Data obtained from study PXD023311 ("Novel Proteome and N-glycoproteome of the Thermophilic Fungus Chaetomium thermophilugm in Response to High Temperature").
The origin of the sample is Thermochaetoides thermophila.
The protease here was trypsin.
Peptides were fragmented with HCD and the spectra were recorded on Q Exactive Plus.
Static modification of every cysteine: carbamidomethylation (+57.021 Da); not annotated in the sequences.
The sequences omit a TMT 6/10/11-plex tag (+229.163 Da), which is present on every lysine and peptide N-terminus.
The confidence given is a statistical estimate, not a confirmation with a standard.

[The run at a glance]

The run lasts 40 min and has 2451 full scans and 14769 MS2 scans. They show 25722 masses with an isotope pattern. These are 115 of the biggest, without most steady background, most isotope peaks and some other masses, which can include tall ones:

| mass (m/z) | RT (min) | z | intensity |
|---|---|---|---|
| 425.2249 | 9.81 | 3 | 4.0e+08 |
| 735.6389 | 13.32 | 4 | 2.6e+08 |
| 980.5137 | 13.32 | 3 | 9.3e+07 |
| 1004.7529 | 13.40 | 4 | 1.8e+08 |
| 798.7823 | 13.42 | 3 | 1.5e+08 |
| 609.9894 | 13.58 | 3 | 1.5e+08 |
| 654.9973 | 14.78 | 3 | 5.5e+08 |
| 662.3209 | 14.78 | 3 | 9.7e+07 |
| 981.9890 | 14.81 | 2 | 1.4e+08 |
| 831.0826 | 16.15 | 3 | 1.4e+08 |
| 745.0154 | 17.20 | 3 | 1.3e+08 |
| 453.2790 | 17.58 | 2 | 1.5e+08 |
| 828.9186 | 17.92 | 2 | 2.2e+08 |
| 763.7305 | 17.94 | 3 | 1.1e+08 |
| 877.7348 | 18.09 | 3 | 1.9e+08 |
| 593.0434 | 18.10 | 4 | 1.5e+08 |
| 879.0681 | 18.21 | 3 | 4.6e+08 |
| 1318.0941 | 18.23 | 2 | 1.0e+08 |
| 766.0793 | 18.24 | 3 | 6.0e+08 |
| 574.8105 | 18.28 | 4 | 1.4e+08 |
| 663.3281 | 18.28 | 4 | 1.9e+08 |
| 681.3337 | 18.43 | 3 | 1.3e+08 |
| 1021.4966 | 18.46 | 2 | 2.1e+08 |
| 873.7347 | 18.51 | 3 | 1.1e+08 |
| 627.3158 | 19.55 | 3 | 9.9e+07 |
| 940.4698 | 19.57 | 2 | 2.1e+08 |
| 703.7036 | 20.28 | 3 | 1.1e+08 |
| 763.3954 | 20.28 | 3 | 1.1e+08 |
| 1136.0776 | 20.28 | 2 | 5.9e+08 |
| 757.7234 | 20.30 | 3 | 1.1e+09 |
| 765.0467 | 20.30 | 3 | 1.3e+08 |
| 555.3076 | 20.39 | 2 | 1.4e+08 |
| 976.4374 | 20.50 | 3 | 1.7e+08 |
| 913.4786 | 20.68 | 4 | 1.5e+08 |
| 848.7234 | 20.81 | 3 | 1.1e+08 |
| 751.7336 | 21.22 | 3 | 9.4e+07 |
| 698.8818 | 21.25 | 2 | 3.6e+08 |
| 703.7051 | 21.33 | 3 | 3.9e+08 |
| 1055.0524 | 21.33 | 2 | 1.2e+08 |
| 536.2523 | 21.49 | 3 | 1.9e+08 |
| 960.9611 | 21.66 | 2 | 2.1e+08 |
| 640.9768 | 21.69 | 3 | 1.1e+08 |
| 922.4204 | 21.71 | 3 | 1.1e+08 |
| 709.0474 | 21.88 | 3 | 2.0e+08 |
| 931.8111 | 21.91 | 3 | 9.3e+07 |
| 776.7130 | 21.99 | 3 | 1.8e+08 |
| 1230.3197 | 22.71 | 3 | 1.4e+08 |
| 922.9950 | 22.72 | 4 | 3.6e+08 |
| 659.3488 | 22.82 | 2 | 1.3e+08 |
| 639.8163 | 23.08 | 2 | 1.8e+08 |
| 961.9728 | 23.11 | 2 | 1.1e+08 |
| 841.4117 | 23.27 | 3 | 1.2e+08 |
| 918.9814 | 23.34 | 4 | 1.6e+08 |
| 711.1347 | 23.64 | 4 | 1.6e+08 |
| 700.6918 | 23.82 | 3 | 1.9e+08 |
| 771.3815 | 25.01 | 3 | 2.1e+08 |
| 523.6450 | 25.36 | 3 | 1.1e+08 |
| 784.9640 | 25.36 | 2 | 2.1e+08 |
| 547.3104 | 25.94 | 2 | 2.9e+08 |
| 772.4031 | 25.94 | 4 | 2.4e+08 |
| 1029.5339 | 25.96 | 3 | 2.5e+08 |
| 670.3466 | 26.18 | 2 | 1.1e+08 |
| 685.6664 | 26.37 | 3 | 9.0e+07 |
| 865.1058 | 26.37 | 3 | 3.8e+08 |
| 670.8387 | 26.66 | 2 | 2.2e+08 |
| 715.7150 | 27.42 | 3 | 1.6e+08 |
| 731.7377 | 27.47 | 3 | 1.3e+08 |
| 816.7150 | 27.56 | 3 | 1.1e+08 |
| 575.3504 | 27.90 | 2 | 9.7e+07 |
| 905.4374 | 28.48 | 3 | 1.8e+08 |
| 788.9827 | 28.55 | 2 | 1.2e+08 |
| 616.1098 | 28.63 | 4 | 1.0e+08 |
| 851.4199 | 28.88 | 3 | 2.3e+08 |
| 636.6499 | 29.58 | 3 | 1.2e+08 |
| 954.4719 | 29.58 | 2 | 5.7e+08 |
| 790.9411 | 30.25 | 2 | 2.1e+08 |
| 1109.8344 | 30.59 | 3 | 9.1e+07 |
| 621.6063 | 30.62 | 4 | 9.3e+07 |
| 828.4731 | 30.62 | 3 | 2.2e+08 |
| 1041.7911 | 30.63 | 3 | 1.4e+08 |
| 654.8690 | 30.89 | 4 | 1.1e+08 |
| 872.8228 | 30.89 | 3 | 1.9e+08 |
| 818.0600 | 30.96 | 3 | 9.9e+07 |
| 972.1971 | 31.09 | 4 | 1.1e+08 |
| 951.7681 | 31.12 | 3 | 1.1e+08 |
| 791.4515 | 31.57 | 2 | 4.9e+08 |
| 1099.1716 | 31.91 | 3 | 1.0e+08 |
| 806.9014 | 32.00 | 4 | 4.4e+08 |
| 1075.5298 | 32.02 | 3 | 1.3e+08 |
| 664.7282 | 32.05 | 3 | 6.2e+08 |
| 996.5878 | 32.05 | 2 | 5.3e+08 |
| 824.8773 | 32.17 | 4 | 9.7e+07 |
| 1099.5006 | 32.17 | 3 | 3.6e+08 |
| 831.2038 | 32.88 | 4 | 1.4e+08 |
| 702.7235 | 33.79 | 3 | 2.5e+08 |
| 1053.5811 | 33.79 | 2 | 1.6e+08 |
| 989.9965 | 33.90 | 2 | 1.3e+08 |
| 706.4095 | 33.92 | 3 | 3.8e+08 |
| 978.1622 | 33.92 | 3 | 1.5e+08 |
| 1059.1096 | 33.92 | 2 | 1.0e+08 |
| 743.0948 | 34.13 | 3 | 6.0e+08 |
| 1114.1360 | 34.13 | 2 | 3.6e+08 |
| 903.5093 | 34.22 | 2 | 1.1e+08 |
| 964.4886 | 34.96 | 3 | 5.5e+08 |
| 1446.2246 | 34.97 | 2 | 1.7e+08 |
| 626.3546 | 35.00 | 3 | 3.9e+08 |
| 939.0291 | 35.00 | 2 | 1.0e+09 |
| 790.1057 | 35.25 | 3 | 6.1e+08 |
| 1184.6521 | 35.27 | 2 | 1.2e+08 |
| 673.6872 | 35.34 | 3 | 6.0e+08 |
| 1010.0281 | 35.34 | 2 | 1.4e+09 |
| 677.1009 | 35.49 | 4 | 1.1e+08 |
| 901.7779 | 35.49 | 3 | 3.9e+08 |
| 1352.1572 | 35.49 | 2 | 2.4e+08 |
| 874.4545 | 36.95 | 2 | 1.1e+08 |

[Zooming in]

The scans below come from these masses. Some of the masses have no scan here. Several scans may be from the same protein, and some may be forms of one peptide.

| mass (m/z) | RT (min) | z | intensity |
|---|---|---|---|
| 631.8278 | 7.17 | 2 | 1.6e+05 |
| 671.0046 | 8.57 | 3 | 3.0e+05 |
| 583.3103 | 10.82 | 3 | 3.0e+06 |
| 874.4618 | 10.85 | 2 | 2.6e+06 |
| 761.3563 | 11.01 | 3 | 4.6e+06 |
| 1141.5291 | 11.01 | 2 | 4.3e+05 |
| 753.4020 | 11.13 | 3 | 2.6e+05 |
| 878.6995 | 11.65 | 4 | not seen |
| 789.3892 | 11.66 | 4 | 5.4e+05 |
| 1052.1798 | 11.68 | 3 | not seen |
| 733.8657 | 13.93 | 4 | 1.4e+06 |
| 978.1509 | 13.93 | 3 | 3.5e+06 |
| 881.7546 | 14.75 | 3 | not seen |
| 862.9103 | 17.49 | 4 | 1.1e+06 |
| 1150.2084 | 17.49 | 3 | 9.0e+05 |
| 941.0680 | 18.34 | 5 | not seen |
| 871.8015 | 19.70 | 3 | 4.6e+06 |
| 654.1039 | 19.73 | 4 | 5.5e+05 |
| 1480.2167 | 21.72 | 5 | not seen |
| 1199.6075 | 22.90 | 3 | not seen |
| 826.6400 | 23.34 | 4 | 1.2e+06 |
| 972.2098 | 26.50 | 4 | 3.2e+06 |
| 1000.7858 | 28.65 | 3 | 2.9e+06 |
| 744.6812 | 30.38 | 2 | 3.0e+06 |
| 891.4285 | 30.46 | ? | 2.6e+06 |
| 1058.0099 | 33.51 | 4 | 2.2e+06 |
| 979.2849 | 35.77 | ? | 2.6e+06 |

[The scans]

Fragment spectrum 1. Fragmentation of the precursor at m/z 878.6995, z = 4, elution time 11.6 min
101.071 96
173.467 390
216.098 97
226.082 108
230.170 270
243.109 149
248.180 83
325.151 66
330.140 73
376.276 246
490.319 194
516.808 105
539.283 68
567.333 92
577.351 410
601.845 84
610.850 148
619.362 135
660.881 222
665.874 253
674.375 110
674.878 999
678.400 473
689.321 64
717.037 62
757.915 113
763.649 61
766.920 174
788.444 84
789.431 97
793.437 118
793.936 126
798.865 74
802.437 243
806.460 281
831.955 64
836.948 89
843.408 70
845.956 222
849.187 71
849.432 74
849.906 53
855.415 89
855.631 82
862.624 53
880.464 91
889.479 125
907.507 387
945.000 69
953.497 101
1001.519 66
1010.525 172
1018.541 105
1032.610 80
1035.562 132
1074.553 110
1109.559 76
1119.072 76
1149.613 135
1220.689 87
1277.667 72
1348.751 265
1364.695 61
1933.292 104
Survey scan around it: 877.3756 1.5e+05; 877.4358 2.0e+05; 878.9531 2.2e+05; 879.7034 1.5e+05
Sequences that fit:
1. KSETQTSQPSASSQNQSQNQTQTSNK (very high)
From: Uncharacterized protein (CTHT_0013360, G0S1F0, Chaetomium thermophilum)
Assigned peaks: 101.07 [immonium Q], 216.10 [int(SQ)], 230.17 [cleaved tag], 243.11 [int(QN)], 330.14 [int(SQN)], 376.28 [y1], 490.32 [y2], 516.81 [b5 2+], 567.33 [b6 2+], 577.35 [y3], 601.85 [b7-H2O 2+], 610.85 [b7 2+], 665.87 [b8-H2O 2+], 674.88 [b8 2+], 678.40 [y4], 757.92 [b10-H2O 2+], 766.92 [b10 2+], 788.44 [y5-H2O], 789.43 [y5-NH3], 793.44 [b11-H2O 2+], 793.94 [b11-H2O 2+ M+1], 802.44 [b11 2+], 806.46 [y5], 836.95 [b12-H2O 2+], 845.96 [b12 2+], 880.46 [b13-H2O 2+], 889.48 [b13 2+], 907.51 [y6], 953.50 [b14 2+], 1001.52 [b15-H2O 2+], 1010.53 [b15 2+], 1018.54 [y7-NH3], 1032.61 [b5], 1035.56 [y7], 1074.55 [b16 2+], 1109.56 [b17-NH3 2+], 1149.61 [y8], 1220.69 [b7], 1277.67 [y9], 1348.75 [b8], 1364.70 [y10]

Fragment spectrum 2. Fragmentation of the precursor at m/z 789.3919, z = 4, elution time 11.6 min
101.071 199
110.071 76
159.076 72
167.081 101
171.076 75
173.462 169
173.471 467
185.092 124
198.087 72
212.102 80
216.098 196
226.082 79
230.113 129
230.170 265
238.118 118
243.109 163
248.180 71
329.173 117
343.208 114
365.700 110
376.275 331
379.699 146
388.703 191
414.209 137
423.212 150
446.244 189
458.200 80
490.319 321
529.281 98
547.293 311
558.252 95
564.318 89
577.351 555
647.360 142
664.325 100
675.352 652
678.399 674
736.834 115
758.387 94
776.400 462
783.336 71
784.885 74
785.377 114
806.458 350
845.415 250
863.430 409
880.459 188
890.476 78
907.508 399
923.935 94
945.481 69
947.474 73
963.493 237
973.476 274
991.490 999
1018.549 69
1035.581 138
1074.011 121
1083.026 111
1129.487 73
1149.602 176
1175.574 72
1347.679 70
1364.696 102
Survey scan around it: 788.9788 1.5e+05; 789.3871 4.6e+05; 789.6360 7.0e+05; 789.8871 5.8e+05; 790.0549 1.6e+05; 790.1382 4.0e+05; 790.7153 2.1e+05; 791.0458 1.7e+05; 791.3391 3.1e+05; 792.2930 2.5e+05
Against scan 1, the neutral mass is about 357.23 Da lighter. Shared peaks include scan 1's y1, y2, y3, y4, y5, y6, y8 and y10.
Sequences that fit:
1. SETQTSQPSASSQNQSQNQTQTSNK (high)
From: Uncharacterized protein (CTHT_0013360, G0S1F0, Chaetomium thermophilum)
Assigned peaks: 101.07 [immonium Q], 159.08 [int(SA)], 167.08 [int(PS-H2O)], 185.09 [int(PS)], 198.09 [int(SQ-H2O)], 212.10 [int(TQ-H2O)], 216.10 [int(SQ)], 230.11 [int(TQ)], 230.17 [cleaved tag], 243.11 [int(QN)], 376.28 [y1], 446.24 [b2], 458.20 [int(SQNQ)], 490.32 [y2], 529.28 [b3-H2O], 547.29 [b3], 558.25 [int(PSASSQ)], 577.35 [y3], 647.36 [a4], 675.35 [b4], 678.40 [y4], 758.39 [b5-H2O], 776.40 [b5], 784.89 [p-H2O 4+], 806.46 [y5], 845.42 [b6-H2O], 863.43 [b6], 890.48 [y6-NH3], 907.51 [y6], 963.49 [a7], 973.48 [b7-H2O], 991.49 [b7], 1074.01 [y18-NH3 2+], 1149.60 [y8], 1175.57 [b9], 1347.68 [y10-NH3], 1364.70 [y10]

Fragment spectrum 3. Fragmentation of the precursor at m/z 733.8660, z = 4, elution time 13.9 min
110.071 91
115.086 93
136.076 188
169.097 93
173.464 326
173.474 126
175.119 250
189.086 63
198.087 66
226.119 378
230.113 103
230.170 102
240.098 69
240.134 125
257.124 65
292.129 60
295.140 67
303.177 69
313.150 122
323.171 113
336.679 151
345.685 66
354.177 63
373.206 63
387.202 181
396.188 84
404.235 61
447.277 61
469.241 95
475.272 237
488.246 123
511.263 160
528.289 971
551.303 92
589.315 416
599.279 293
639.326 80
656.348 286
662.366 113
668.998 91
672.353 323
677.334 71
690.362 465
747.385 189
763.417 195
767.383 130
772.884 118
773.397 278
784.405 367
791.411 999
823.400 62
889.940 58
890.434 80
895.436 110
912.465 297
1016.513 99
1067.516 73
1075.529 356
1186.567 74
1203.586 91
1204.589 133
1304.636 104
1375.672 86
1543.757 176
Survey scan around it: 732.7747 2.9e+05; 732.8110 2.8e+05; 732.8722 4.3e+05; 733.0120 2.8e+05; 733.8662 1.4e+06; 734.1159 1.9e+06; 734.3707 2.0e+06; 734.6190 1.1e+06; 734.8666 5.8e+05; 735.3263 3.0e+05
Sequences that fit:
1. SSANTTPQSTGQPAATQYQQQPQQR (very high)
From: Nudix hydrolase domain-containing protein (CTHT_0071040, G0SFJ3, Chaetomium thermophilum)
Assigned peaks: 136.08 [immonium Y], 169.10 [int(PA)], 175.12 [y1], 189.09 [int(ST)], 226.12 [int(PQ)], 230.11 [int(TQ)], 230.17 [cleaved tag], 240.13 [int(PAA)], 257.12 [int(QQ)], 292.13 [int(QY)], 295.14 [int(PQS-H2O)], 303.18 [y2], 313.15 [int(PQS)], 354.18 [int(QQP)], 404.24 [b2], 447.28 [a3], 469.24 [int(PAATQ)], 475.27 [b3], 511.26 [y4-NH3], 528.29 [y4], 589.32 [b4], 599.28 [int(PQSTGQ)], 639.33 [y5-NH3], 656.35 [y5], 662.37 [a5], 672.35 [b5-H2O], 690.36 [b5], 763.42 [a6], 767.38 [y6-NH3], 773.40 [b6-H2O], 784.41 [y6], 791.41 [b6], 895.44 [y7-NH3], 912.47 [y7], 1016.51 [b8], 1075.53 [y8], 1203.59 [y9], 1204.59 [y9 M+1], 1304.64 [y10], 1375.67 [y11], 1543.76 [y13]

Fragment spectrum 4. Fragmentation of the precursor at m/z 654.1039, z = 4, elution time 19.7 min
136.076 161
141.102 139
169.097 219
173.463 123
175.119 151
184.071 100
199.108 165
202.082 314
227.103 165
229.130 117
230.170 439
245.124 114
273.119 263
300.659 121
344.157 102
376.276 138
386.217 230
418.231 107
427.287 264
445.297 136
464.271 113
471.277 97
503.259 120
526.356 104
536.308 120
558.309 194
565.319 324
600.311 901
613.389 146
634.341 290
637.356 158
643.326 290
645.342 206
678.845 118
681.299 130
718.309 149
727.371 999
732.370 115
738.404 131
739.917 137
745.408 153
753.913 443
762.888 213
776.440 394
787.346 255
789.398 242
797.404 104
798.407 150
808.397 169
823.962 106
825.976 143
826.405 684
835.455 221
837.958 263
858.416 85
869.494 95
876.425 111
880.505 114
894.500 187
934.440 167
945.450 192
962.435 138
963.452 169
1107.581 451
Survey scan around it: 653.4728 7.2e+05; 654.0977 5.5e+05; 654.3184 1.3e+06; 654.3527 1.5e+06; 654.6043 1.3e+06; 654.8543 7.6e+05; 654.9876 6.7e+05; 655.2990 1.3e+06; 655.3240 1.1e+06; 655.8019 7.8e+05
Sequences that fit:
1. GPSSSSGSSVSKPALPEPSGPSR (very high)
From: Seipin-like protein (CTHT_0042810, G0SAM5, Chaetomium thermophilum)
Assigned peaks: 141.10 [int(PA-CO)], 169.10 [int(PA)], 175.12 [y1], 199.11 [int(PE-CO)], 227.10 [int(PE)], 230.17 [cleaved tag], 245.12 [y2-NH3], 300.66 [y6 2+], 427.29 [int(SK-H2O)], 445.30 [int(SK)], 471.28 [b3], 503.26 [y5], 526.36 [int(KPA)], 558.31 [b4], 600.31 [y6], 613.39 [int(SKPA)], 645.34 [b5], 732.37 [b6], 753.91 [b12 2+], 776.44 [y13 2+], 789.40 [b7], 808.40 [y8-H2O], 825.98 [y14 2+], 826.41 [y8], 837.96 [b14 2+], 858.42 [b8-H2O], 869.49 [y15 2+], 876.43 [b8], 894.50 [b15 2+], 945.45 [b9-H2O], 963.45 [b9], 1107.58 [y11]

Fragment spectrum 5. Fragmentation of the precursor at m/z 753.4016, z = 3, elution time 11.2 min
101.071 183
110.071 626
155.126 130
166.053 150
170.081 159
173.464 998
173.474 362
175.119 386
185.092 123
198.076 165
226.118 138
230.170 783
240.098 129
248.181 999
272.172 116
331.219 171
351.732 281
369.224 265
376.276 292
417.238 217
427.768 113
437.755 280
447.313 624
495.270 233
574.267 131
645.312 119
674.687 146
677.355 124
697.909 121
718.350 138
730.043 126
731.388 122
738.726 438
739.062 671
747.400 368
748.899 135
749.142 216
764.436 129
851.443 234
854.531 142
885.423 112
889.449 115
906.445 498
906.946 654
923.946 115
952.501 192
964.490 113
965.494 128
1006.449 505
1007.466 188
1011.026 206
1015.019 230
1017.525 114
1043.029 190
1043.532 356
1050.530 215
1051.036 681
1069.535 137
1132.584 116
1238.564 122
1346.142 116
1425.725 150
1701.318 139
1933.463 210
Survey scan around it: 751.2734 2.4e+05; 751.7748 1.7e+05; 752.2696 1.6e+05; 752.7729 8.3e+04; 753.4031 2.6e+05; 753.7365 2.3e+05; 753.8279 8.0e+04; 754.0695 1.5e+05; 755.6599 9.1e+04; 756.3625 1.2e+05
Sequences that fit:
1. TTASSRPSTTSSTTTDAK (high)
From: Uncharacterized protein (CTHT_0043130, G0SAQ6, Chaetomium thermophilum)
Assigned peaks: 230.17 [cleaved tag], 331.22 [b1], 376.28 [y1], 417.24 [b6 2+], 447.31 [y2], 747.40 [p-H2O 3+], 764.44 [y5], 906.45 [b16 2+], 906.95 [b16 2+ M+1], 964.49 [y17 2+], 1425.73 [y12]

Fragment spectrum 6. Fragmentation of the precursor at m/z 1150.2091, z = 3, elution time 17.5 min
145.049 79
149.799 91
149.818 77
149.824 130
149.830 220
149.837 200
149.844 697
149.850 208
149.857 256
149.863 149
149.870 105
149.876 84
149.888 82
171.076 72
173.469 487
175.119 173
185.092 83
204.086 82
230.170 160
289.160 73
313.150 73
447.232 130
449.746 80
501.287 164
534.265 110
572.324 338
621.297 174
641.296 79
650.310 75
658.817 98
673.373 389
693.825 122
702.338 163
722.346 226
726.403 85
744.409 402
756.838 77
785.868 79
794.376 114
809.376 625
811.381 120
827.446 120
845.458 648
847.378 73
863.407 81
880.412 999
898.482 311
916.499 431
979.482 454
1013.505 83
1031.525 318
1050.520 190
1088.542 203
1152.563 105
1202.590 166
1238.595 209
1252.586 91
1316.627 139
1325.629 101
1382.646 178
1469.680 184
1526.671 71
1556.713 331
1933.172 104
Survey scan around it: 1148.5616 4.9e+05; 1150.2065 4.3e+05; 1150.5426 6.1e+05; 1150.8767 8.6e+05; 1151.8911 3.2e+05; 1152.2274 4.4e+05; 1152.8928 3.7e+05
Sequences that fit:
1. EAAATATAN(deam)GNNSTTSSISSGSSTAVASTSSSANR (high)
From: Uncharacterized protein (CTHT_0005230, G0RY33, Chaetomium thermophilum)
Assigned peaks: 175.12 [y1], 230.17 [cleaved tag], 289.16 [y2], 447.23 [y4], 501.29 [b3], 534.27 [y5], 572.32 [b4], 621.30 [y6], 673.37 [b5], 722.35 [y7], 726.40 [b6-H2O], 744.41 [b6], 809.38 [y8], 827.45 [b7-H2O], 845.46 [b7], 880.41 [y9], 898.48 [b8-H2O], 916.50 [b8], 979.48 [y10], 1013.51 [b9-H2O], 1031.53 [b9], 1050.52 [y11], 1088.54 [b10], 1202.59 [b11], 1238.60 [y13], 1316.63 [b12], 1325.63 [y14], 1382.65 [y15], 1469.68 [y16], 1556.71 [y17]

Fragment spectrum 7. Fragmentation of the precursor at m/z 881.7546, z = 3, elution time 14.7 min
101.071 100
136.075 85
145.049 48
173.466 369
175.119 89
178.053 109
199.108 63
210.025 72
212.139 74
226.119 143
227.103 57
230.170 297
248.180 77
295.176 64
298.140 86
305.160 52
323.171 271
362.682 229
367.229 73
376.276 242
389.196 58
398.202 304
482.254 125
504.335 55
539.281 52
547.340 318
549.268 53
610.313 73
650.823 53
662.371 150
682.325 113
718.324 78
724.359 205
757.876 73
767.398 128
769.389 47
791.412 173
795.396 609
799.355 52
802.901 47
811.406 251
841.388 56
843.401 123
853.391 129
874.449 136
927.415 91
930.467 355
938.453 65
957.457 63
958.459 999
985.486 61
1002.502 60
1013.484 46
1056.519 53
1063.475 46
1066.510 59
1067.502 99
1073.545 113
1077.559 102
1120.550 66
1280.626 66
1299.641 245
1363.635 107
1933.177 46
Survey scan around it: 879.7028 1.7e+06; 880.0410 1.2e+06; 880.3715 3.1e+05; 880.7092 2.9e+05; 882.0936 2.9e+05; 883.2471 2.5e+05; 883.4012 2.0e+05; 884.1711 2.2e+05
Sequences that fit:
1. HDQNAYPPQPEAQM(ox)EDGNK (very high)
From: C2H2-type domain-containing protein (CTHT_0009320, G0S0A4, Chaetomium thermophilum)
Assigned peaks: 101.07 [immonium Q], 136.08 [immonium Y], 199.11 [int(PE-CO)], 226.12 [int(PQ)], 227.10 [int(PE)], 230.17 [cleaved tag], 298.14 [int(PEA)], 323.17 [y4-NH3 2+], 362.68 [b4 2+], 367.23 [b1], 376.28 [y1], 389.20 [b5-H2O 2+], 398.20 [b5 2+], 482.25 [b2], 547.34 [y3], 549.27 [int(PPQPE)], 610.31 [b3], 662.37 [y4], 682.33 [y10 2+], 724.36 [b4], 767.40 [a5], 791.41 [y5], 795.40 [b5], 811.41 [y13-CH4SO 2+], 843.40 [y13 2+], 874.45 [y6-CH4SO], 930.47 [a6], 938.45 [y6], 958.46 [b6], 1002.50 [y7-CH4SO], 1066.51 [y7], 1073.55 [y8-CH4SO], 1280.63 [b9], 1299.64 [y10-CH4SO], 1363.64 [y10]

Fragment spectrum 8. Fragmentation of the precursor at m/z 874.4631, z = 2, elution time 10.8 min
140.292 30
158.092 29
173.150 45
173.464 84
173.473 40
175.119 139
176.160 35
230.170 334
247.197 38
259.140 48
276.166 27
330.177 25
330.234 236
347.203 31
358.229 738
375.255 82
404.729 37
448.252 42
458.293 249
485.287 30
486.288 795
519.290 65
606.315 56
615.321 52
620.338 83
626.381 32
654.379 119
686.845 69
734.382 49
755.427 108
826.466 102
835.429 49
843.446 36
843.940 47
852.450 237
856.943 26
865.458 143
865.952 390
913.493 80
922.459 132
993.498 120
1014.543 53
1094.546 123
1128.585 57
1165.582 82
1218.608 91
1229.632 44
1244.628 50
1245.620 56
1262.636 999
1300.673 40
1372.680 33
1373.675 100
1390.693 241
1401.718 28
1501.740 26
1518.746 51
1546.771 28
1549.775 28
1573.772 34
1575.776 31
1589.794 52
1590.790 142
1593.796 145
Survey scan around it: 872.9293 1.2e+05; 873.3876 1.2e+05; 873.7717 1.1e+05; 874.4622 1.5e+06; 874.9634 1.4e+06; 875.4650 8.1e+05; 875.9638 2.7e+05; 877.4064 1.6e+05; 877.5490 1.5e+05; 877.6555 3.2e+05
Sequences that fit:
1. QQPATASTNTATATR (very high)
From: 5-aminolevulinate synthase, mitochondrial (CTHT_0024010, G0S542, Chaetomium thermophilum)
Assigned peaks: 158.09 [y1-NH3], 175.12 [y1], 230.17 [cleaved tag], 259.14 [y2-NH3], 276.17 [y2], 330.18 [y3-NH3], 330.23 [a1], 347.20 [y3], 358.23 [b1], 448.25 [y4], 458.29 [a2], 486.29 [b2], 519.29 [y5], 620.34 [y6], 626.38 [a4], 654.38 [b4], 686.85 [y14-H2O 2+], 734.38 [y7], 755.43 [b5], 826.47 [b6], 835.43 [y8], 865.46 [p-H2O 2+], 865.95 [p-NH3 2+], 913.49 [b7], 922.46 [y9], 993.50 [y10], 1014.54 [b8], 1094.55 [y11], 1128.59 [b9], 1165.58 [y12], 1229.63 [b10], 1244.63 [y13-H2O], 1245.62 [y13-H2O M+1], 1262.64 [y13], 1300.67 [b11], 1372.68 [y14-H2O], 1373.68 [y14-NH3], 1390.69 [y14], 1401.72 [b12]

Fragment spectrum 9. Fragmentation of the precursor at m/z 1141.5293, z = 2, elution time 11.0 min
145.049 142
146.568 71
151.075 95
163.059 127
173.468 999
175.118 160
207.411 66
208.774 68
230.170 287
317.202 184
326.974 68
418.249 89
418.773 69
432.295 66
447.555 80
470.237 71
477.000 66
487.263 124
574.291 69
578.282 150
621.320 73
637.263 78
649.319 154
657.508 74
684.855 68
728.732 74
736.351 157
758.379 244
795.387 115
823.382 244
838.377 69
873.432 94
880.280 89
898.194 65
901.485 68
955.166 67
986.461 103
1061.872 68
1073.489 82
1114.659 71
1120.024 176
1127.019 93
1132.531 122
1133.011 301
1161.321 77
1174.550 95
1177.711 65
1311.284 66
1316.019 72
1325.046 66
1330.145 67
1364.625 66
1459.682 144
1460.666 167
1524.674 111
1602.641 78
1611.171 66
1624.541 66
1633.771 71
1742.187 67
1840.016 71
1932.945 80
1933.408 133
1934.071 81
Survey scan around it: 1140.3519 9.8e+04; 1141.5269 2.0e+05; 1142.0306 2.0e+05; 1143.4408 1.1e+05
Sequences that fit:
1. STCASSPTSTSNNPSSPSQR (very high)
From: DUF676 domain-containing protein (CTHT_0033670, G0S5U7, Chaetomium thermophilum)
Assigned peaks: 175.12 [y1], 230.17 [cleaved tag], 317.20 [b1], 418.25 [b2], 470.24 [y4-NH3], 487.26 [y4], 574.29 [y5], 578.28 [b3], 621.32 [a4], 649.32 [b4], 736.35 [b5], 758.38 [y7], 795.39 [a6], 823.38 [b6], 986.46 [y9], 1073.49 [y10], 1132.53 [p-H2O 2+], 1133.01 [p-NH3 2+], 1174.55 [y11], 1459.68 [y14], 1524.67 [b13]

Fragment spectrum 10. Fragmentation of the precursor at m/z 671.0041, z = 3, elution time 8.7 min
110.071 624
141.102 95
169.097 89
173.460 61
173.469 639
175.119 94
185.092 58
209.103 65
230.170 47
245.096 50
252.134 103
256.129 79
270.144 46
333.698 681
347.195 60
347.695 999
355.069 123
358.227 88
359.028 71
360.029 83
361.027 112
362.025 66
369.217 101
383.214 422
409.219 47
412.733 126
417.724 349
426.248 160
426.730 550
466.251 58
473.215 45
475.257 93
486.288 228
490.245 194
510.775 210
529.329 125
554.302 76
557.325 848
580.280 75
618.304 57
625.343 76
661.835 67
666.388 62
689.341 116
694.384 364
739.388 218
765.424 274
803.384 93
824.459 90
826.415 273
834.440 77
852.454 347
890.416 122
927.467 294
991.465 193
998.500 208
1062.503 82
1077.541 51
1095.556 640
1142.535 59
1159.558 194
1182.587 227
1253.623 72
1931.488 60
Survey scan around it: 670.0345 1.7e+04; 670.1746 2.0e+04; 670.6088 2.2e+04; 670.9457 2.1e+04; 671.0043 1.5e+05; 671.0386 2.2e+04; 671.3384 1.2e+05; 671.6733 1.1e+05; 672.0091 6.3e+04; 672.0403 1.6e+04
Sequences that fit:
1. QQAHASPATSNAQPM(ox)AR (very high)
From: General negative regulator of transcription subunit 4 (CTHT_0043390, G0S8U0, Chaetomium thermophilum)
Assigned peaks: 110.07 [immonium H], 141.10 [int(PA-CO)], 169.10 [int(PA)], 175.12 [y1], 185.09 [int(SP)], 209.10 [int(AH)], 230.17 [cleaved tag], 245.10 [int(PM(ox))], 252.13 [int(PAT-H2O)], 256.13 [int(ASP)], 270.14 [int(PAT)], 347.70 [b4 2+], 358.23 [b1], 383.21 [b5 2+], 417.72 [b6-H2O 2+], 426.25 [y4-CH4SO], 426.73 [b6 2+], 466.25 [b7-H2O 2+], 473.22 [y4-NH3], 475.26 [b7 2+], 486.29 [b2], 490.25 [y4], 510.78 [b8 2+], 529.33 [a3], 554.30 [y5-CH4SO], 557.33 [b3], 580.28 [y11 2+], 618.30 [y5], 625.34 [y6-CH4SO], 661.84 [b11 2+], 666.39 [a4], 689.34 [y6], 694.38 [b4], 739.39 [y7-CH4SO], 765.42 [b5], 803.38 [y7], 824.46 [a6], 826.42 [y8-CH4SO], 834.44 [b6-H2O], 852.45 [b6], 890.42 [y8], 927.47 [y9-CH4SO], 991.47 [y9], 998.50 [y10-CH4SO], 1062.50 [y10], 1095.56 [y11-CH4SO], 1142.54 [y11-NH3], 1159.56 [y11], 1182.59 [y12-CH4SO], 1253.62 [y13-CH4SO]

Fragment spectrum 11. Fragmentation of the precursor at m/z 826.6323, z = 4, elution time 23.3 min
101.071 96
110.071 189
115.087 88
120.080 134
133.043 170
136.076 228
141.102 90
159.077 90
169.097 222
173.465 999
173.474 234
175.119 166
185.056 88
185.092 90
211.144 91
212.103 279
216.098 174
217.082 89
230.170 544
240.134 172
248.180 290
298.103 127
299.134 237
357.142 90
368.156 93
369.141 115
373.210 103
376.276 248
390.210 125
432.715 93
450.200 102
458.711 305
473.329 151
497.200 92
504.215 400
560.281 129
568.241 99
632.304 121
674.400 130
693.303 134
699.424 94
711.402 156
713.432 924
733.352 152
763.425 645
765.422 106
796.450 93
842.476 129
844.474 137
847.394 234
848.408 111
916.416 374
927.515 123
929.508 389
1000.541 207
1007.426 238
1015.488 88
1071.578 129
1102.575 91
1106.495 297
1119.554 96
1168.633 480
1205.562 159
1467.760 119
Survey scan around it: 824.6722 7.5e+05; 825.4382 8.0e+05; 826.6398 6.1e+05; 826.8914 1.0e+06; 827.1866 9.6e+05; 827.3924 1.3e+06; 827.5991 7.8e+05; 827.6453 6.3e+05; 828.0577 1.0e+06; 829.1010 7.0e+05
Sequences that fit:
1. CQNTNCVVCSSPNSPNSPAASEPLLQSR (high)
From: BTB domain-containing protein (CTHT_0064460, G0SEP3, Chaetomium thermophilum)
Assigned peaks: 101.07 [immonium Q], 133.04 [immonium C(cam)], 175.12 [y1], 230.17 [cleaved tag], 240.13 [int(PAA)], 299.13 [int(SPN)], 390.21 [y3], 632.30 [b3], 713.43 [y6], 733.35 [b4], 842.48 [y7], 847.39 [b5], 929.51 [y8], 1000.54 [y9], 1007.43 [b6], 1071.58 [y10], 1106.50 [b7], 1168.63 [y11], 1205.56 [b8]

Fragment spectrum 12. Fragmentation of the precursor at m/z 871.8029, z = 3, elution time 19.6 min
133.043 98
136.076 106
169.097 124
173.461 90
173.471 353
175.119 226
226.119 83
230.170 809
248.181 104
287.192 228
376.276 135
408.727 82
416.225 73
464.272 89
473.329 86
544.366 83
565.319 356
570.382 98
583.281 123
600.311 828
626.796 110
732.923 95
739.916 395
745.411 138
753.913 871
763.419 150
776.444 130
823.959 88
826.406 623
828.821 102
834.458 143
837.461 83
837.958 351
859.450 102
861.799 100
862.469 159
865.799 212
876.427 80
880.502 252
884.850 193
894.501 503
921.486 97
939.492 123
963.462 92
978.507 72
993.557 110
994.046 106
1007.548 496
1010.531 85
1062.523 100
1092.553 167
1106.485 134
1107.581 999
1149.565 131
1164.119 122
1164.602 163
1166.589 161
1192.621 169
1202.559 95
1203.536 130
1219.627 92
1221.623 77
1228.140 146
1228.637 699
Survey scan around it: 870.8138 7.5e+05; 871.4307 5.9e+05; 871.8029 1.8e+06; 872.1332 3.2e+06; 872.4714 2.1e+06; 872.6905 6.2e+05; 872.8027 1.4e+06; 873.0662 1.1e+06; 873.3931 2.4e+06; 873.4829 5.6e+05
Same neutral mass as scan 4, in a different charge state and at about the same time. The peaks in common include that scan's b12 2+, b14 2+, b15 2+, y1, y6, y8, y11 and y13 2+.
Sequences that fit:
1. GPSSSSGSSVSKPALPEPSGPSR (very high)
From: Seipin-like protein (CTHT_0042810, G0SAM5, Chaetomium thermophilum)
Assigned peaks: 169.10 [int(PA)], 175.12 [y1], 230.17 [cleaved tag], 287.19 [b1], 416.23 [y4], 544.37 [int(VSK)], 583.28 [y6-NH3], 600.31 [y6], 732.92 [y12 2+], 753.91 [b12 2+], 776.44 [y13 2+], 826.41 [y8], 837.96 [b14 2+], 865.80 [p-H2O 3+], 876.43 [b8], 894.50 [b15 2+], 921.49 [y9-H2O], 939.49 [y9], 963.46 [b9], 1007.55 [b17 2+], 1010.53 [y10], 1062.52 [b10], 1107.58 [y11], 1149.57 [b11]

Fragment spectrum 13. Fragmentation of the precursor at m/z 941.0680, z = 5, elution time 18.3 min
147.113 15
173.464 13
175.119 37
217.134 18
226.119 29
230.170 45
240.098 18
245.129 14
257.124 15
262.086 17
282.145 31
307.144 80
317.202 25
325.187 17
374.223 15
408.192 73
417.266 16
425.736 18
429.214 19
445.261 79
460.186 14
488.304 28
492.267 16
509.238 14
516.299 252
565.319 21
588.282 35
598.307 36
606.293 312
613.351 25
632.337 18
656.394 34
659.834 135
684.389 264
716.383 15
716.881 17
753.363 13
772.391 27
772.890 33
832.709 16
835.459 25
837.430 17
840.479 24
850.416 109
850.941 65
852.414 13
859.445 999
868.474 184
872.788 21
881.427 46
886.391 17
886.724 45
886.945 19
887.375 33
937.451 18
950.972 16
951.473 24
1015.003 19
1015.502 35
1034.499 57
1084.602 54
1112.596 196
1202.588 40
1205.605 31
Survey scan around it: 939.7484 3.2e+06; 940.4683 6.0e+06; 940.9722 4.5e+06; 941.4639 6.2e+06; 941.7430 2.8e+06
Sequences that fit:
1. FDTSAQRPADPQTQQQPQVQQQQSNTQQAPLNPADSHAQR selected as M+2 (moderate)
2. FDTSAQRPADPQTQQQPQVQQQQSN(deam)TQQAPLNPADSHAQR selected as M+1 (very low)
From: Uncharacterized protein (CTHT_0038100, G0S8A2, Chaetomium thermophilum), if the peptide is right
Assigned peaks (first sequence): 175.12 [y1], 230.17 [cleaved tag], 492.27 [b2], 565.32 [a3], 598.31 [y5], 659.83 [b10 2+], 772.39 [b12 2+], 772.89 [b12 2+ M+1], 881.43 [y8], 886.95 [b14 2+], 950.97 [b15 2+], 951.47 [b15 2+ M+1], 1015.00 [b16 2+], 1015.50 [b16 2+ M+1], 1205.61 [y11]

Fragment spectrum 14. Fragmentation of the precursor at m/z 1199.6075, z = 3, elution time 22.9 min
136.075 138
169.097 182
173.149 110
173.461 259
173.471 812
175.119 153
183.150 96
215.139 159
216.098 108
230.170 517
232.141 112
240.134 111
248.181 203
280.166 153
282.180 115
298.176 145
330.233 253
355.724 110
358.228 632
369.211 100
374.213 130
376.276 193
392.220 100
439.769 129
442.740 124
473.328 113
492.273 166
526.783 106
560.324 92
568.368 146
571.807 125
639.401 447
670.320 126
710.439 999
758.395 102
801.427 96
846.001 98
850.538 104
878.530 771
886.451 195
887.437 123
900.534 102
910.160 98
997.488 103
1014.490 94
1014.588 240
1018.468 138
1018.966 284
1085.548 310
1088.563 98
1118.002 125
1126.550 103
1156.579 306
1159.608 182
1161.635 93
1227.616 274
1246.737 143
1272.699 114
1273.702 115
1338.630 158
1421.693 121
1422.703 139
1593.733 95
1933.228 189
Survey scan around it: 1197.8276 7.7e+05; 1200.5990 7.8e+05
Sequences that fit:
1. QPLAAPAPLSAVQSPSEEGDGHAAAQQQQQAAGR selected as M+1 (high)
2. QPLAAPAPLSAVQ(deam)SPSEEGDGHAAAQQQQQAAGR (very low)
From: Putative oxysterol binding protein (CTHT_0051110, G0SDA8, Chaetomium thermophilum)
Assigned peaks (first sequence): 169.10 [int(AP)], 175.12 [y1], 216.10 [int(QS)], 230.17 [cleaved tag], 232.14 [y2], 240.13 [int(AAP)], 280.17 [int(PLS-H2O)], 282.18 [int(PLA)], 298.18 [int(PLS)], 330.23 [a1], 358.23 [b1], 369.21 [int(APLS)], 374.21 [y4], 568.37 [b3], 639.40 [b4], 710.44 [b5], 758.40 [y7], 850.54 [a7], 878.53 [b7], 886.45 [y8], 997.49 [y9-NH3], 1014.49 [y9], 1018.47 [y20 2+], 1018.97 [y20 2+ M+1], 1085.55 [y10], 1156.58 [y11], 1227.62 [y12], 1246.74 [b11], 1421.69 [y14], 1422.70 [y14 M+1], 1593.73 [y16]

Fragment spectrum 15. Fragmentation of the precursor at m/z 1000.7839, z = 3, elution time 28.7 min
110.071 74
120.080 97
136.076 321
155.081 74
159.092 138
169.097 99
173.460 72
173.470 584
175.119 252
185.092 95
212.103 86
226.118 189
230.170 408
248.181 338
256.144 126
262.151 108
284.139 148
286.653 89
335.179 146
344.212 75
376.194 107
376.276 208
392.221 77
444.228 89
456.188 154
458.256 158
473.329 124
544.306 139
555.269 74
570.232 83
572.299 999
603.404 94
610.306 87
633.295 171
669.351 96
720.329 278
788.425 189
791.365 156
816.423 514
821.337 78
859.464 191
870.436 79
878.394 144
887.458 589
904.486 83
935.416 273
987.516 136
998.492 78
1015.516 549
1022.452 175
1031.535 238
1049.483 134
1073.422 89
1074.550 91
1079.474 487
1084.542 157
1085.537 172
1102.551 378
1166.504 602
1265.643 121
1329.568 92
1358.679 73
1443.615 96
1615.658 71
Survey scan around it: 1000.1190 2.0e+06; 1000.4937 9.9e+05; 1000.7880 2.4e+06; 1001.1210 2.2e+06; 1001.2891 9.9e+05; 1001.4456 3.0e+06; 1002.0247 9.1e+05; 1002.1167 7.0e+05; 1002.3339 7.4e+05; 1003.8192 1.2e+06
Sequences that fit:
1. NNNPFAQSPWGDNYSGSGSASGAENSR (very high)
From: UBX domain-containing protein (CTHT_0055830, G0SC40, Chaetomium thermophilum)
Assigned peaks: 120.08 [immonium F], 136.08 [immonium Y], 159.09 [immonium W], 175.12 [y1], 185.09 [int(SP)], 212.10 [int(NP)], 230.17 [cleaved tag], 256.14 [int(PW-CO)], 262.15 [y2], 284.14 [int(PW)], 344.21 [b1], 376.19 [y3], 444.23 [int(PFAQ)], 456.19 [int(PWGD)], 458.26 [b2], 544.31 [a3], 555.27 [b3-NH3], 570.23 [int(PWGDN)], 572.30 [b3], 633.30 [y6], 669.35 [b4], 720.33 [y7], 788.43 [a5], 791.37 [y8], 816.42 [b5], 859.46 [a6], 870.44 [b6-NH3], 878.39 [y9], 887.46 [b6], 935.42 [y10], 987.52 [a7], 998.49 [b7-NH3], 1015.52 [b7], 1022.45 [y11], 1074.55 [a8], 1079.47 [y12], 1084.54 [b8-H2O], 1085.54 [b8-H2O M+1], 1102.55 [b8], 1166.50 [y13], 1329.57 [y14], 1443.62 [y15], 1615.66 [y17]

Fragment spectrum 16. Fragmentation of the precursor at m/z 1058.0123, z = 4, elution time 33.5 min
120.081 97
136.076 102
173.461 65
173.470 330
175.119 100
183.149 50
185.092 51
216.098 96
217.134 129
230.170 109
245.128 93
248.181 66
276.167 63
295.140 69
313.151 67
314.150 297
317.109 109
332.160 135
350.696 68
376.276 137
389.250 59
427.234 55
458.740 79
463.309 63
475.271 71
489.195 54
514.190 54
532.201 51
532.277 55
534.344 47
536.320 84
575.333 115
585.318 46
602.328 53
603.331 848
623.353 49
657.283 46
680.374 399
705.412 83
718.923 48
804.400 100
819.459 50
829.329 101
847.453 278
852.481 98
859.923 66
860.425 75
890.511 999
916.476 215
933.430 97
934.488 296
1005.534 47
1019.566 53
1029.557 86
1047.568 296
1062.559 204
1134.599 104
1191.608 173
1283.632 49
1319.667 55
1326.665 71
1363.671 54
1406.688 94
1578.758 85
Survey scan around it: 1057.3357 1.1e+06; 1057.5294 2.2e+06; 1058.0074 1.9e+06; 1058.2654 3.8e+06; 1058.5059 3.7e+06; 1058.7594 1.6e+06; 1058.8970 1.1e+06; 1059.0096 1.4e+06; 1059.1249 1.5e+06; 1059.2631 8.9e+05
Sequences that fit:
1. TGSQPFSISGGDSQPFSISGSQEPSQSQEGDPIGSFLTR (very high)
From: Uncharacterized protein (CTHT_0060570, G0SF26, Chaetomium thermophilum)
Assigned peaks: 120.08 [immonium F], 175.12 [y1], 185.09 [int(PS)], 216.10 [int(SQ)], 217.13 [int(PF-CO)], 230.17 [cleaved tag], 245.13 [int(PF)], 276.17 [y2], 295.14 [int(SQP-H2O)], 313.15 [int(SQP)], 314.15 [int(PFS-H2O)], 317.11 [int(SGGD)], 332.16 [int(PFS)], 389.25 [y3], 475.27 [b3], 532.28 [int(PFSIS)], 536.32 [y4], 575.33 [a4], 585.32 [b4-H2O], 603.33 [b4], 623.35 [y5], 657.28 [int(PSQSQE)], 680.37 [y6], 819.46 [a6], 847.45 [b6], 859.92 [y16 2+], 860.43 [y16 2+ M+1], 890.51 [y8], 916.48 [b7-H2O], 934.49 [b7], 1005.53 [y9], 1029.56 [b8-H2O], 1047.57 [b8], 1062.56 [y10], 1134.60 [b9], 1319.67 [y12], 1363.67 [b12], 1406.69 [y13], 1578.76 [b14]

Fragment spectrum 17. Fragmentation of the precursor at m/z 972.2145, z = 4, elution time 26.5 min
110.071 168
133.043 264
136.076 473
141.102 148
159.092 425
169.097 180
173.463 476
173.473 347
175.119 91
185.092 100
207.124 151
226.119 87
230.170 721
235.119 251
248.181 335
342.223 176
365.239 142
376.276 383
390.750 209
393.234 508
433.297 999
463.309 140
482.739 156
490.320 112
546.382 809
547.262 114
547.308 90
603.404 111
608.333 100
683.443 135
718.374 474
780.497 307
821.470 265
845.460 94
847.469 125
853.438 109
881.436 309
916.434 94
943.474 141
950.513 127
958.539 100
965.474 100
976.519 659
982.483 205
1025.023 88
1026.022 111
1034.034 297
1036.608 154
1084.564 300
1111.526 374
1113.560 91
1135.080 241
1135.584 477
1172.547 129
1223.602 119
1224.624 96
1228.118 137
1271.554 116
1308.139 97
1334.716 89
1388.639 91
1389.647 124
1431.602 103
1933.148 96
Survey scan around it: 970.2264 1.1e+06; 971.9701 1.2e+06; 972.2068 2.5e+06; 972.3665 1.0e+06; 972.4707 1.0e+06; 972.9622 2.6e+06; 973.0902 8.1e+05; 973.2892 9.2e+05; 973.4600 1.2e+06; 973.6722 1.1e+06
Sequences that fit:
1. YPGGNYTECCWTTN(deam)GTGQFRPGDAANPHIGK (very high)
From: ATP phosphoribosyltransferase (CTHT_0031930, G0S4W7, Chaetomium thermophilum)
Assigned peaks: 110.07 [immonium H], 133.04 [immonium C(cam)], 136.08 [immonium Y], 159.09 [immonium W], 207.12 [int(PH-CO)], 230.17 [cleaved tag], 235.12 [int(PH)], 342.22 [y4 2+], 365.24 [a1], 376.28 [y1], 390.75 [y5 2+], 393.23 [b1], 433.30 [y2], 546.38 [y3], 547.31 [b3], 683.44 [y4], 718.37 [b5], 780.50 [y5], 853.44 [a6], 881.44 [b6], 976.52 [y17 2+], 982.48 [b7], 1025.02 [y18-H2O 2+], 1034.03 [y18 2+], 1036.61 [y8], 1084.56 [y19 2+], 1111.53 [b8], 1135.08 [y20 2+], 1135.58 [y20 2+ M+1], 1228.12 [y21 2+], 1271.55 [b9], 1308.14 [y22 2+]

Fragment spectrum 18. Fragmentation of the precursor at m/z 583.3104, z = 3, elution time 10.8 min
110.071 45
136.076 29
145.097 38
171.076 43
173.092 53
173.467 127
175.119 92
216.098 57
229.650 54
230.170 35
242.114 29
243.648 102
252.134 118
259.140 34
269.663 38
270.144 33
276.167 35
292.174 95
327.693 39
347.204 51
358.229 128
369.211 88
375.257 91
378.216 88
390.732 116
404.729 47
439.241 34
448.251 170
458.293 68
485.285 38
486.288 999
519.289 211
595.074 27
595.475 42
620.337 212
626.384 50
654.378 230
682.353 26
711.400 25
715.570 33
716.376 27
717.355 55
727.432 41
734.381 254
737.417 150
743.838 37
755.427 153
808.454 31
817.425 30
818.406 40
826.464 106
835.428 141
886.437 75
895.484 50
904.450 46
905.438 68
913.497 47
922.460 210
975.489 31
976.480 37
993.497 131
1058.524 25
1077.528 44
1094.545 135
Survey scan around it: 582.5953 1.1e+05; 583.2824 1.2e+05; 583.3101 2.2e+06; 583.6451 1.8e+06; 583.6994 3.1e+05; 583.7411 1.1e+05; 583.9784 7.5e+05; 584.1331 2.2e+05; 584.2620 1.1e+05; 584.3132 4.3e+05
Same neutral mass as scan 8, at another charge and at about the same time. Shared peaks include scan 8's y4, y5, y6, y7, y8, y9, y10 and y11.
Sequences that fit:
1. QQPATASTNTATATR (very high)
From: 5-aminolevulinate synthase, mitochondrial (CTHT_0024010, G0S542, Chaetomium thermophilum)
Assigned peaks: 145.10 [int(AT-CO)], 173.09 [int(AT)], 175.12 [y1], 216.10 [int(TN)], 230.17 [cleaved tag], 252.13 [int(PAT-H2O)], 259.14 [y2-NH3], 270.14 [int(PAT)], 276.17 [y2], 347.20 [y3], 358.23 [b1], 448.25 [y4], 458.29 [a2], 486.29 [b2], 519.29 [y5], 620.34 [y6], 626.38 [a4], 654.38 [b4], 716.38 [y7-H2O], 717.36 [y7-NH3], 727.43 [a5], 734.38 [y7], 737.42 [b5-H2O], 755.43 [b5], 808.45 [b6-H2O], 817.43 [y8-H2O], 818.41 [y8-NH3], 826.46 [b6], 835.43 [y8], 895.48 [b7-H2O], 904.45 [y9-H2O], 905.44 [y9-NH3], 913.50 [b7], 922.46 [y9], 975.49 [y10-H2O], 976.48 [y10-NH3], 993.50 [y10], 1077.53 [y11-NH3], 1094.55 [y11]

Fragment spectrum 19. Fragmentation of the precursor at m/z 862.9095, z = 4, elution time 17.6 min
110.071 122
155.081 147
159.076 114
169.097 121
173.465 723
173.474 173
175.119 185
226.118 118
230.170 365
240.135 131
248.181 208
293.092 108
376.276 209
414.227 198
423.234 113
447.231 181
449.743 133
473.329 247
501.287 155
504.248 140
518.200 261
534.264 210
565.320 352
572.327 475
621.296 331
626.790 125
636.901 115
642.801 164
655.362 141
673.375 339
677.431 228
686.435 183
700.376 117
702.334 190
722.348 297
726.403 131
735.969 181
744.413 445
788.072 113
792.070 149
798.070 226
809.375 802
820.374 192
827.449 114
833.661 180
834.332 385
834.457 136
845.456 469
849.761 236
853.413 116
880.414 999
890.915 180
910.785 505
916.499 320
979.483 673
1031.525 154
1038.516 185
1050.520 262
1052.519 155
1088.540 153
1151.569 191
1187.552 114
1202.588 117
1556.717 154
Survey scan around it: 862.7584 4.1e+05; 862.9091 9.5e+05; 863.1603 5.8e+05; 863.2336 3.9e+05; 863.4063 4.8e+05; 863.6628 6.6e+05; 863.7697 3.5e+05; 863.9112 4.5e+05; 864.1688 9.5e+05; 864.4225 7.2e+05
The same neutral mass as scan 6, at another charge and at about the same time. The peaks in common include scan 6's y5, y6, y7, y8, y9, y10, y11 and y17.
Sequences that fit:
1. EAAATATAN(deam)GNNSTTSSISSGSSTAVASTSSSANR (high)
From: Uncharacterized protein (CTHT_0005230, G0RY33, Chaetomium thermophilum)
Assigned peaks: 159.08 [int(AS)], 175.12 [y1], 230.17 [cleaved tag], 447.23 [y4], 501.29 [b3], 534.26 [y5], 572.33 [b4], 621.30 [y6], 655.36 [b5-H2O], 673.38 [b5], 722.35 [y7], 726.40 [b6-H2O], 744.41 [b6], 809.38 [y8], 827.45 [b7-H2O], 845.46 [b7], 880.41 [y9], 916.50 [b8], 979.48 [y10], 1031.53 [b9], 1050.52 [y11], 1088.54 [b10], 1151.57 [y12], 1202.59 [b11], 1556.72 [y17]

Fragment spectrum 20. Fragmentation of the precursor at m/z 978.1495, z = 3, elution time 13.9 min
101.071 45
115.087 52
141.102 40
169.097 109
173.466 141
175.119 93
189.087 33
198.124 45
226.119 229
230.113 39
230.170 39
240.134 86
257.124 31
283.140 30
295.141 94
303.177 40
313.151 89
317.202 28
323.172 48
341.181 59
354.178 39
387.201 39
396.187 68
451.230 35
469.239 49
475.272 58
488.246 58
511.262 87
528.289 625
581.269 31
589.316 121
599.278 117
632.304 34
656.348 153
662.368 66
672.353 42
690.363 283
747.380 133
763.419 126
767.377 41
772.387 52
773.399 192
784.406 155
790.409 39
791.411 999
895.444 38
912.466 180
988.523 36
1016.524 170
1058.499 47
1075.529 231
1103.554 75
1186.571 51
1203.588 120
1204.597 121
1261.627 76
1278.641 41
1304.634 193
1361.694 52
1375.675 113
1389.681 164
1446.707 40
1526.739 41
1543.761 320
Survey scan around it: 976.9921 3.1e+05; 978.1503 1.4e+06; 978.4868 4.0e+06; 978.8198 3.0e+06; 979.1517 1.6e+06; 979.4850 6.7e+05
The same neutral mass as scan 3, in a different charge state and at about the same time. Shared peaks include scan 3's y5, y6, y7, y8, y9, y10, y11 and y13.
Sequences that fit:
1. SSANTTPQSTGQPAATQYQQQPQQR (very high)
From: Nudix hydrolase domain-containing protein (CTHT_0071040, G0SFJ3, Chaetomium thermophilum)
Assigned peaks: 101.07 [immonium Q], 141.10 [int(PA-CO)], 169.10 [int(PA)], 175.12 [y1], 189.09 [int(ST)], 198.12 [int(PQ-CO)], 226.12 [int(PQ)], 230.11 [int(TQ)], 230.17 [cleaved tag], 240.13 [int(PAA)], 257.12 [int(QQ)], 283.14 [int(GQP)], 295.14 [int(PQS-H2O)], 303.18 [y2], 313.15 [int(PQS)], 317.20 [b1], 341.18 [int(PAAT)], 354.18 [int(QQP)], 469.24 [int(PAATQ)], 475.27 [b3], 511.26 [y4-NH3], 528.29 [y4], 589.32 [b4], 599.28 [int(PQSTGQ)], 632.30 [int(PAATQY)], 656.35 [y5], 662.37 [a5], 672.35 [b5-H2O], 690.36 [b5], 763.42 [a6], 767.38 [y6-NH3], 772.39 [y13 2+], 773.40 [b6-H2O], 784.41 [y6], 791.41 [b6], 895.44 [y7-NH3], 912.47 [y7], 988.52 [a8], 1016.52 [b8], 1058.50 [y8-NH3], 1075.53 [y8], 1103.55 [b9], 1203.59 [y9], 1204.60 [b10], 1261.63 [b11], 1304.63 [y10], 1361.69 [a12], 1375.68 [y11], 1389.68 [b12], 1446.71 [y12], 1526.74 [y13-NH3], 1543.76 [y13]

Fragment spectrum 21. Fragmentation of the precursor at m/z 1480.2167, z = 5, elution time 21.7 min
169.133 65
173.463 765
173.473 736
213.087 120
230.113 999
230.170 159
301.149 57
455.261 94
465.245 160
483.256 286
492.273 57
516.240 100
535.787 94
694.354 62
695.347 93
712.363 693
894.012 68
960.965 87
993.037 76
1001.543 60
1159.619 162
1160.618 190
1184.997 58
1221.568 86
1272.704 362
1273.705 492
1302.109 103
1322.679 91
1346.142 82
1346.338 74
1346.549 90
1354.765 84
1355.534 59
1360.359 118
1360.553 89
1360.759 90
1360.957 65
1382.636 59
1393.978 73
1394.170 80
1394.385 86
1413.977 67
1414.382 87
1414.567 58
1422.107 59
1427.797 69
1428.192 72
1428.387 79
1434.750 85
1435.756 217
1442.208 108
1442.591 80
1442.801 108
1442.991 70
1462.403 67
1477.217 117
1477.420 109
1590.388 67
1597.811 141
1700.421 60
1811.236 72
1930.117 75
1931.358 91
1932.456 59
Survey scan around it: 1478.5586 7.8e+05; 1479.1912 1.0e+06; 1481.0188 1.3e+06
Sequences that fit: unidentified

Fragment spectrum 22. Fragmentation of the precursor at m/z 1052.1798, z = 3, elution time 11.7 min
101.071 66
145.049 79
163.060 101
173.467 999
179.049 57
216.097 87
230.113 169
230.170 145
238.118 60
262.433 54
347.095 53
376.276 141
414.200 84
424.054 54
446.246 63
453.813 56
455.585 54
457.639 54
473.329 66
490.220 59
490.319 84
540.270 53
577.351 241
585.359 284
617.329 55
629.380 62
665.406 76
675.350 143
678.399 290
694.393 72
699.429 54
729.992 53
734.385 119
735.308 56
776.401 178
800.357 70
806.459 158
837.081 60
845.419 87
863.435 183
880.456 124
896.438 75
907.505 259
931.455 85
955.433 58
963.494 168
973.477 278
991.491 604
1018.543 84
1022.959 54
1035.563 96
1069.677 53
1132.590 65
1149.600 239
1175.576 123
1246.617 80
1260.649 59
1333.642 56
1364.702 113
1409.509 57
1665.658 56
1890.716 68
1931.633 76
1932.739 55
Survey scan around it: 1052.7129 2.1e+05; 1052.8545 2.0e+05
Same neutral mass as scan 2, in a different charge state and at about the same time. Shared peaks include scan 2's y1, y2, y3, y4, y5, y6, y8 and y10.
Sequences that fit:
1. SETQTSQPSASSQNQSQNQTQTSNK (very high)
From: Uncharacterized protein (CTHT_0013360, G0S1F0, Chaetomium thermophilum)
Assigned peaks: 101.07 [immonium Q], 216.10 [int(SQ)], 230.11 [int(TQ)], 230.17 [cleaved tag], 376.28 [y1], 414.20 [int(TSQP)], 446.25 [b2], 490.32 [y2], 577.35 [y3], 675.35 [b4], 678.40 [y4], 776.40 [b5], 806.46 [y5], 845.42 [b6-H2O], 863.44 [b6], 907.51 [y6], 963.49 [a7], 973.48 [b7-H2O], 991.49 [b7], 1018.54 [y7-NH3], 1035.56 [y7], 1132.59 [y8-NH3], 1149.60 [y8], 1175.58 [b9], 1246.62 [b10], 1260.65 [y9-NH3], 1333.64 [b11], 1364.70 [y10]

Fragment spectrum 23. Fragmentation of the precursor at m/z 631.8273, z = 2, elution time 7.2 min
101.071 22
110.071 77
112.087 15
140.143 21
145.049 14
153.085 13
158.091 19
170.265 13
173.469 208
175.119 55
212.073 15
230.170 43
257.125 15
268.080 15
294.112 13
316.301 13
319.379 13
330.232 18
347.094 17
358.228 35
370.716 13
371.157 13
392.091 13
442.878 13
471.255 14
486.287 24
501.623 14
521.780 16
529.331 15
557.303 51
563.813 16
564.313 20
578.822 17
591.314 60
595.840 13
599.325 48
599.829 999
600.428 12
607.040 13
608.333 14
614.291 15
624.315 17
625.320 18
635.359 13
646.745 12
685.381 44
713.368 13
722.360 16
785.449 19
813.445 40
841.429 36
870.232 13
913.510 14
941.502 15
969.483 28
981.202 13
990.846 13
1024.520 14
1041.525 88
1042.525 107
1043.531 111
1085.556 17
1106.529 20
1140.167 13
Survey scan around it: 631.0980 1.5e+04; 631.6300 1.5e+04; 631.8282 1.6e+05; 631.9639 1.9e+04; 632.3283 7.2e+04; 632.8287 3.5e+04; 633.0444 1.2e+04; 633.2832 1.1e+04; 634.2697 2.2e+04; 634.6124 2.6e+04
Sequences that fit:
1. QQAQQQM(ox)R (high)
From: Uncharacterized protein (CTHT_0054300, G0SBP4, Chaetomium thermophilum)
Assigned peaks: 101.07 [immonium Q], 112.09 [immonium R-NH3], 158.09 [y1-NH3], 175.12 [y1], 230.17 [cleaved tag], 330.23 [a1], 358.23 [b1], 486.29 [b2], 529.33 [a3], 599.83 [p-CH4SO 2+], 685.38 [b4], 713.37 [y6-CH4SO], 785.45 [a5], 813.45 [b5], 841.43 [y7-CH4SO], 913.51 [a6], 941.50 [b6]

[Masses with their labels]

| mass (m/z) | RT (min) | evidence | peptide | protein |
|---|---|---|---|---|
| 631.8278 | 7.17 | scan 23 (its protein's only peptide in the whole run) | QQAQQQM(ox)R | Uncharacterized protein (G0SBP4) (rests on one peptide) |
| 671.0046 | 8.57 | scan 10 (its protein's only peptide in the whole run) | QQAHASPATSNAQPM(ox)AR | General negative regulator of transcription subunit 4 (G0S8U0) (rests on one peptide) |
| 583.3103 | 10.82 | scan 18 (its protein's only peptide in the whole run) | QQPATASTNTATATR | 5-aminolevulinate synthase, mitochondrial (G0S542) (rests on one peptide) |
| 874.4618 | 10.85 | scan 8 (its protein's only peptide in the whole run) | QQPATASTNTATATR | 5-aminolevulinate synthase, mitochondrial (G0S542) (rests on one peptide) |
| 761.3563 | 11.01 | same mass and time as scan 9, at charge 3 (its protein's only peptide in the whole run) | STCASSPTSTSNNPSSPSQR | DUF676 domain-containing protein (G0S5U7) (rests on one peptide) |
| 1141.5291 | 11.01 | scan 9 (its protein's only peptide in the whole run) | STCASSPTSTSNNPSSPSQR | DUF676 domain-containing protein (G0S5U7) (rests on one peptide) |
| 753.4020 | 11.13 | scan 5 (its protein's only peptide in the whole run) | TTASSRPSTTSSTTTDAK | Uncharacterized protein (G0SAQ6) (rests on one peptide) |
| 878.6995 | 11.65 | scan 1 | KSETQTSQPSASSQNQSQNQTQTSNK | Uncharacterized protein (G0S1F0) |
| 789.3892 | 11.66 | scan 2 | SETQTSQPSASSQNQSQNQTQTSNK | Uncharacterized protein (G0S1F0) |
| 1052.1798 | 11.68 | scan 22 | SETQTSQPSASSQNQSQNQTQTSNK | Uncharacterized protein (G0S1F0) |
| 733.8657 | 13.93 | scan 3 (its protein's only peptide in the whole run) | SSANTTPQSTGQPAATQYQQQPQQR | Nudix hydrolase domain-containing protein (G0SFJ3) (rests on one peptide) |
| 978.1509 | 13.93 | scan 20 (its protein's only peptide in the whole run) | SSANTTPQSTGQPAATQYQQQPQQR | Nudix hydrolase domain-containing protein (G0SFJ3) (rests on one peptide) |
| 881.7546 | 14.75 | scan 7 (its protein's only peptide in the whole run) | HDQNAYPPQPEAQM(ox)EDGNK | C2H2-type domain-containing protein (G0S0A4) (rests on one peptide) |
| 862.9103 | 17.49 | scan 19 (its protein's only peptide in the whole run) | EAAATATAN(deam)GNNSTTSSISSGSSTAVASTSSSANR | Uncharacterized protein (G0RY33) (rests on one peptide) |
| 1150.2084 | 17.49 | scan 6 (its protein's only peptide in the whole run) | EAAATATAN(deam)GNNSTTSSISSGSSTAVASTSSSANR | Uncharacterized protein (G0RY33) (rests on one peptide) |
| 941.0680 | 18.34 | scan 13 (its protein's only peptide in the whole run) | FDTSAQRPADPQTQQQPQVQQQQSNTQQAPLNPADSHAQR selected as M+2 (uncertain) | Uncharacterized protein (G0S8A2), if the peptide is right (rests on one peptide) |
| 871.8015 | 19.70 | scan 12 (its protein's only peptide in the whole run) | GPSSSSGSSVSKPALPEPSGPSR | Seipin-like protein (G0SAM5) (rests on one peptide) |
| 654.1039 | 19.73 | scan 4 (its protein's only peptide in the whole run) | GPSSSSGSSVSKPALPEPSGPSR | Seipin-like protein (G0SAM5) (rests on one peptide) |
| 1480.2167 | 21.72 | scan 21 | unknown | - |
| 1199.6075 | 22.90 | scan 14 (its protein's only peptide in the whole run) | QPLAAPAPLSAVQSPSEEGDGHAAAQQQQQAAGR selected as M+1 | Putative oxysterol binding protein (G0SDA8) (rests on one peptide) |
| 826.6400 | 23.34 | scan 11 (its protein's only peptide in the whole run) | CQNTNCVVCSSPNSPNSPAASEPLLQSR | BTB domain-containing protein (G0SEP3) (rests on one peptide) |
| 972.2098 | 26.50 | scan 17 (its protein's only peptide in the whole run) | YPGGNYTECCWTTN(deam)GTGQFRPGDAANPHIGK | ATP phosphoribosyltransferase (G0S4W7) (rests on one peptide) |
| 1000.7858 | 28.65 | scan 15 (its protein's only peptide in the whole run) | NNNPFAQSPWGDNYSGSGSASGAENSR | UBX domain-containing protein (G0SC40) (rests on one peptide) |
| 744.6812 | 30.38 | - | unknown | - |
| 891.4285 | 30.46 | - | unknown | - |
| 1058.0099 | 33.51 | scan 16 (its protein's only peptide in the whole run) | TGSQPFSISGGDSQPFSISGSQEPSQSQEGDPIGSFLTR | Uncharacterized protein (G0SF26) (rests on one peptide) |
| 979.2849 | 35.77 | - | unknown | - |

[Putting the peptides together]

- Scans 1, 2 and 22: 2 peptides of Uncharacterized protein (CTHT_0013360, G0S1F0, Chaetomium thermophilum). These scans cover residues 334-359 of its 592 residues.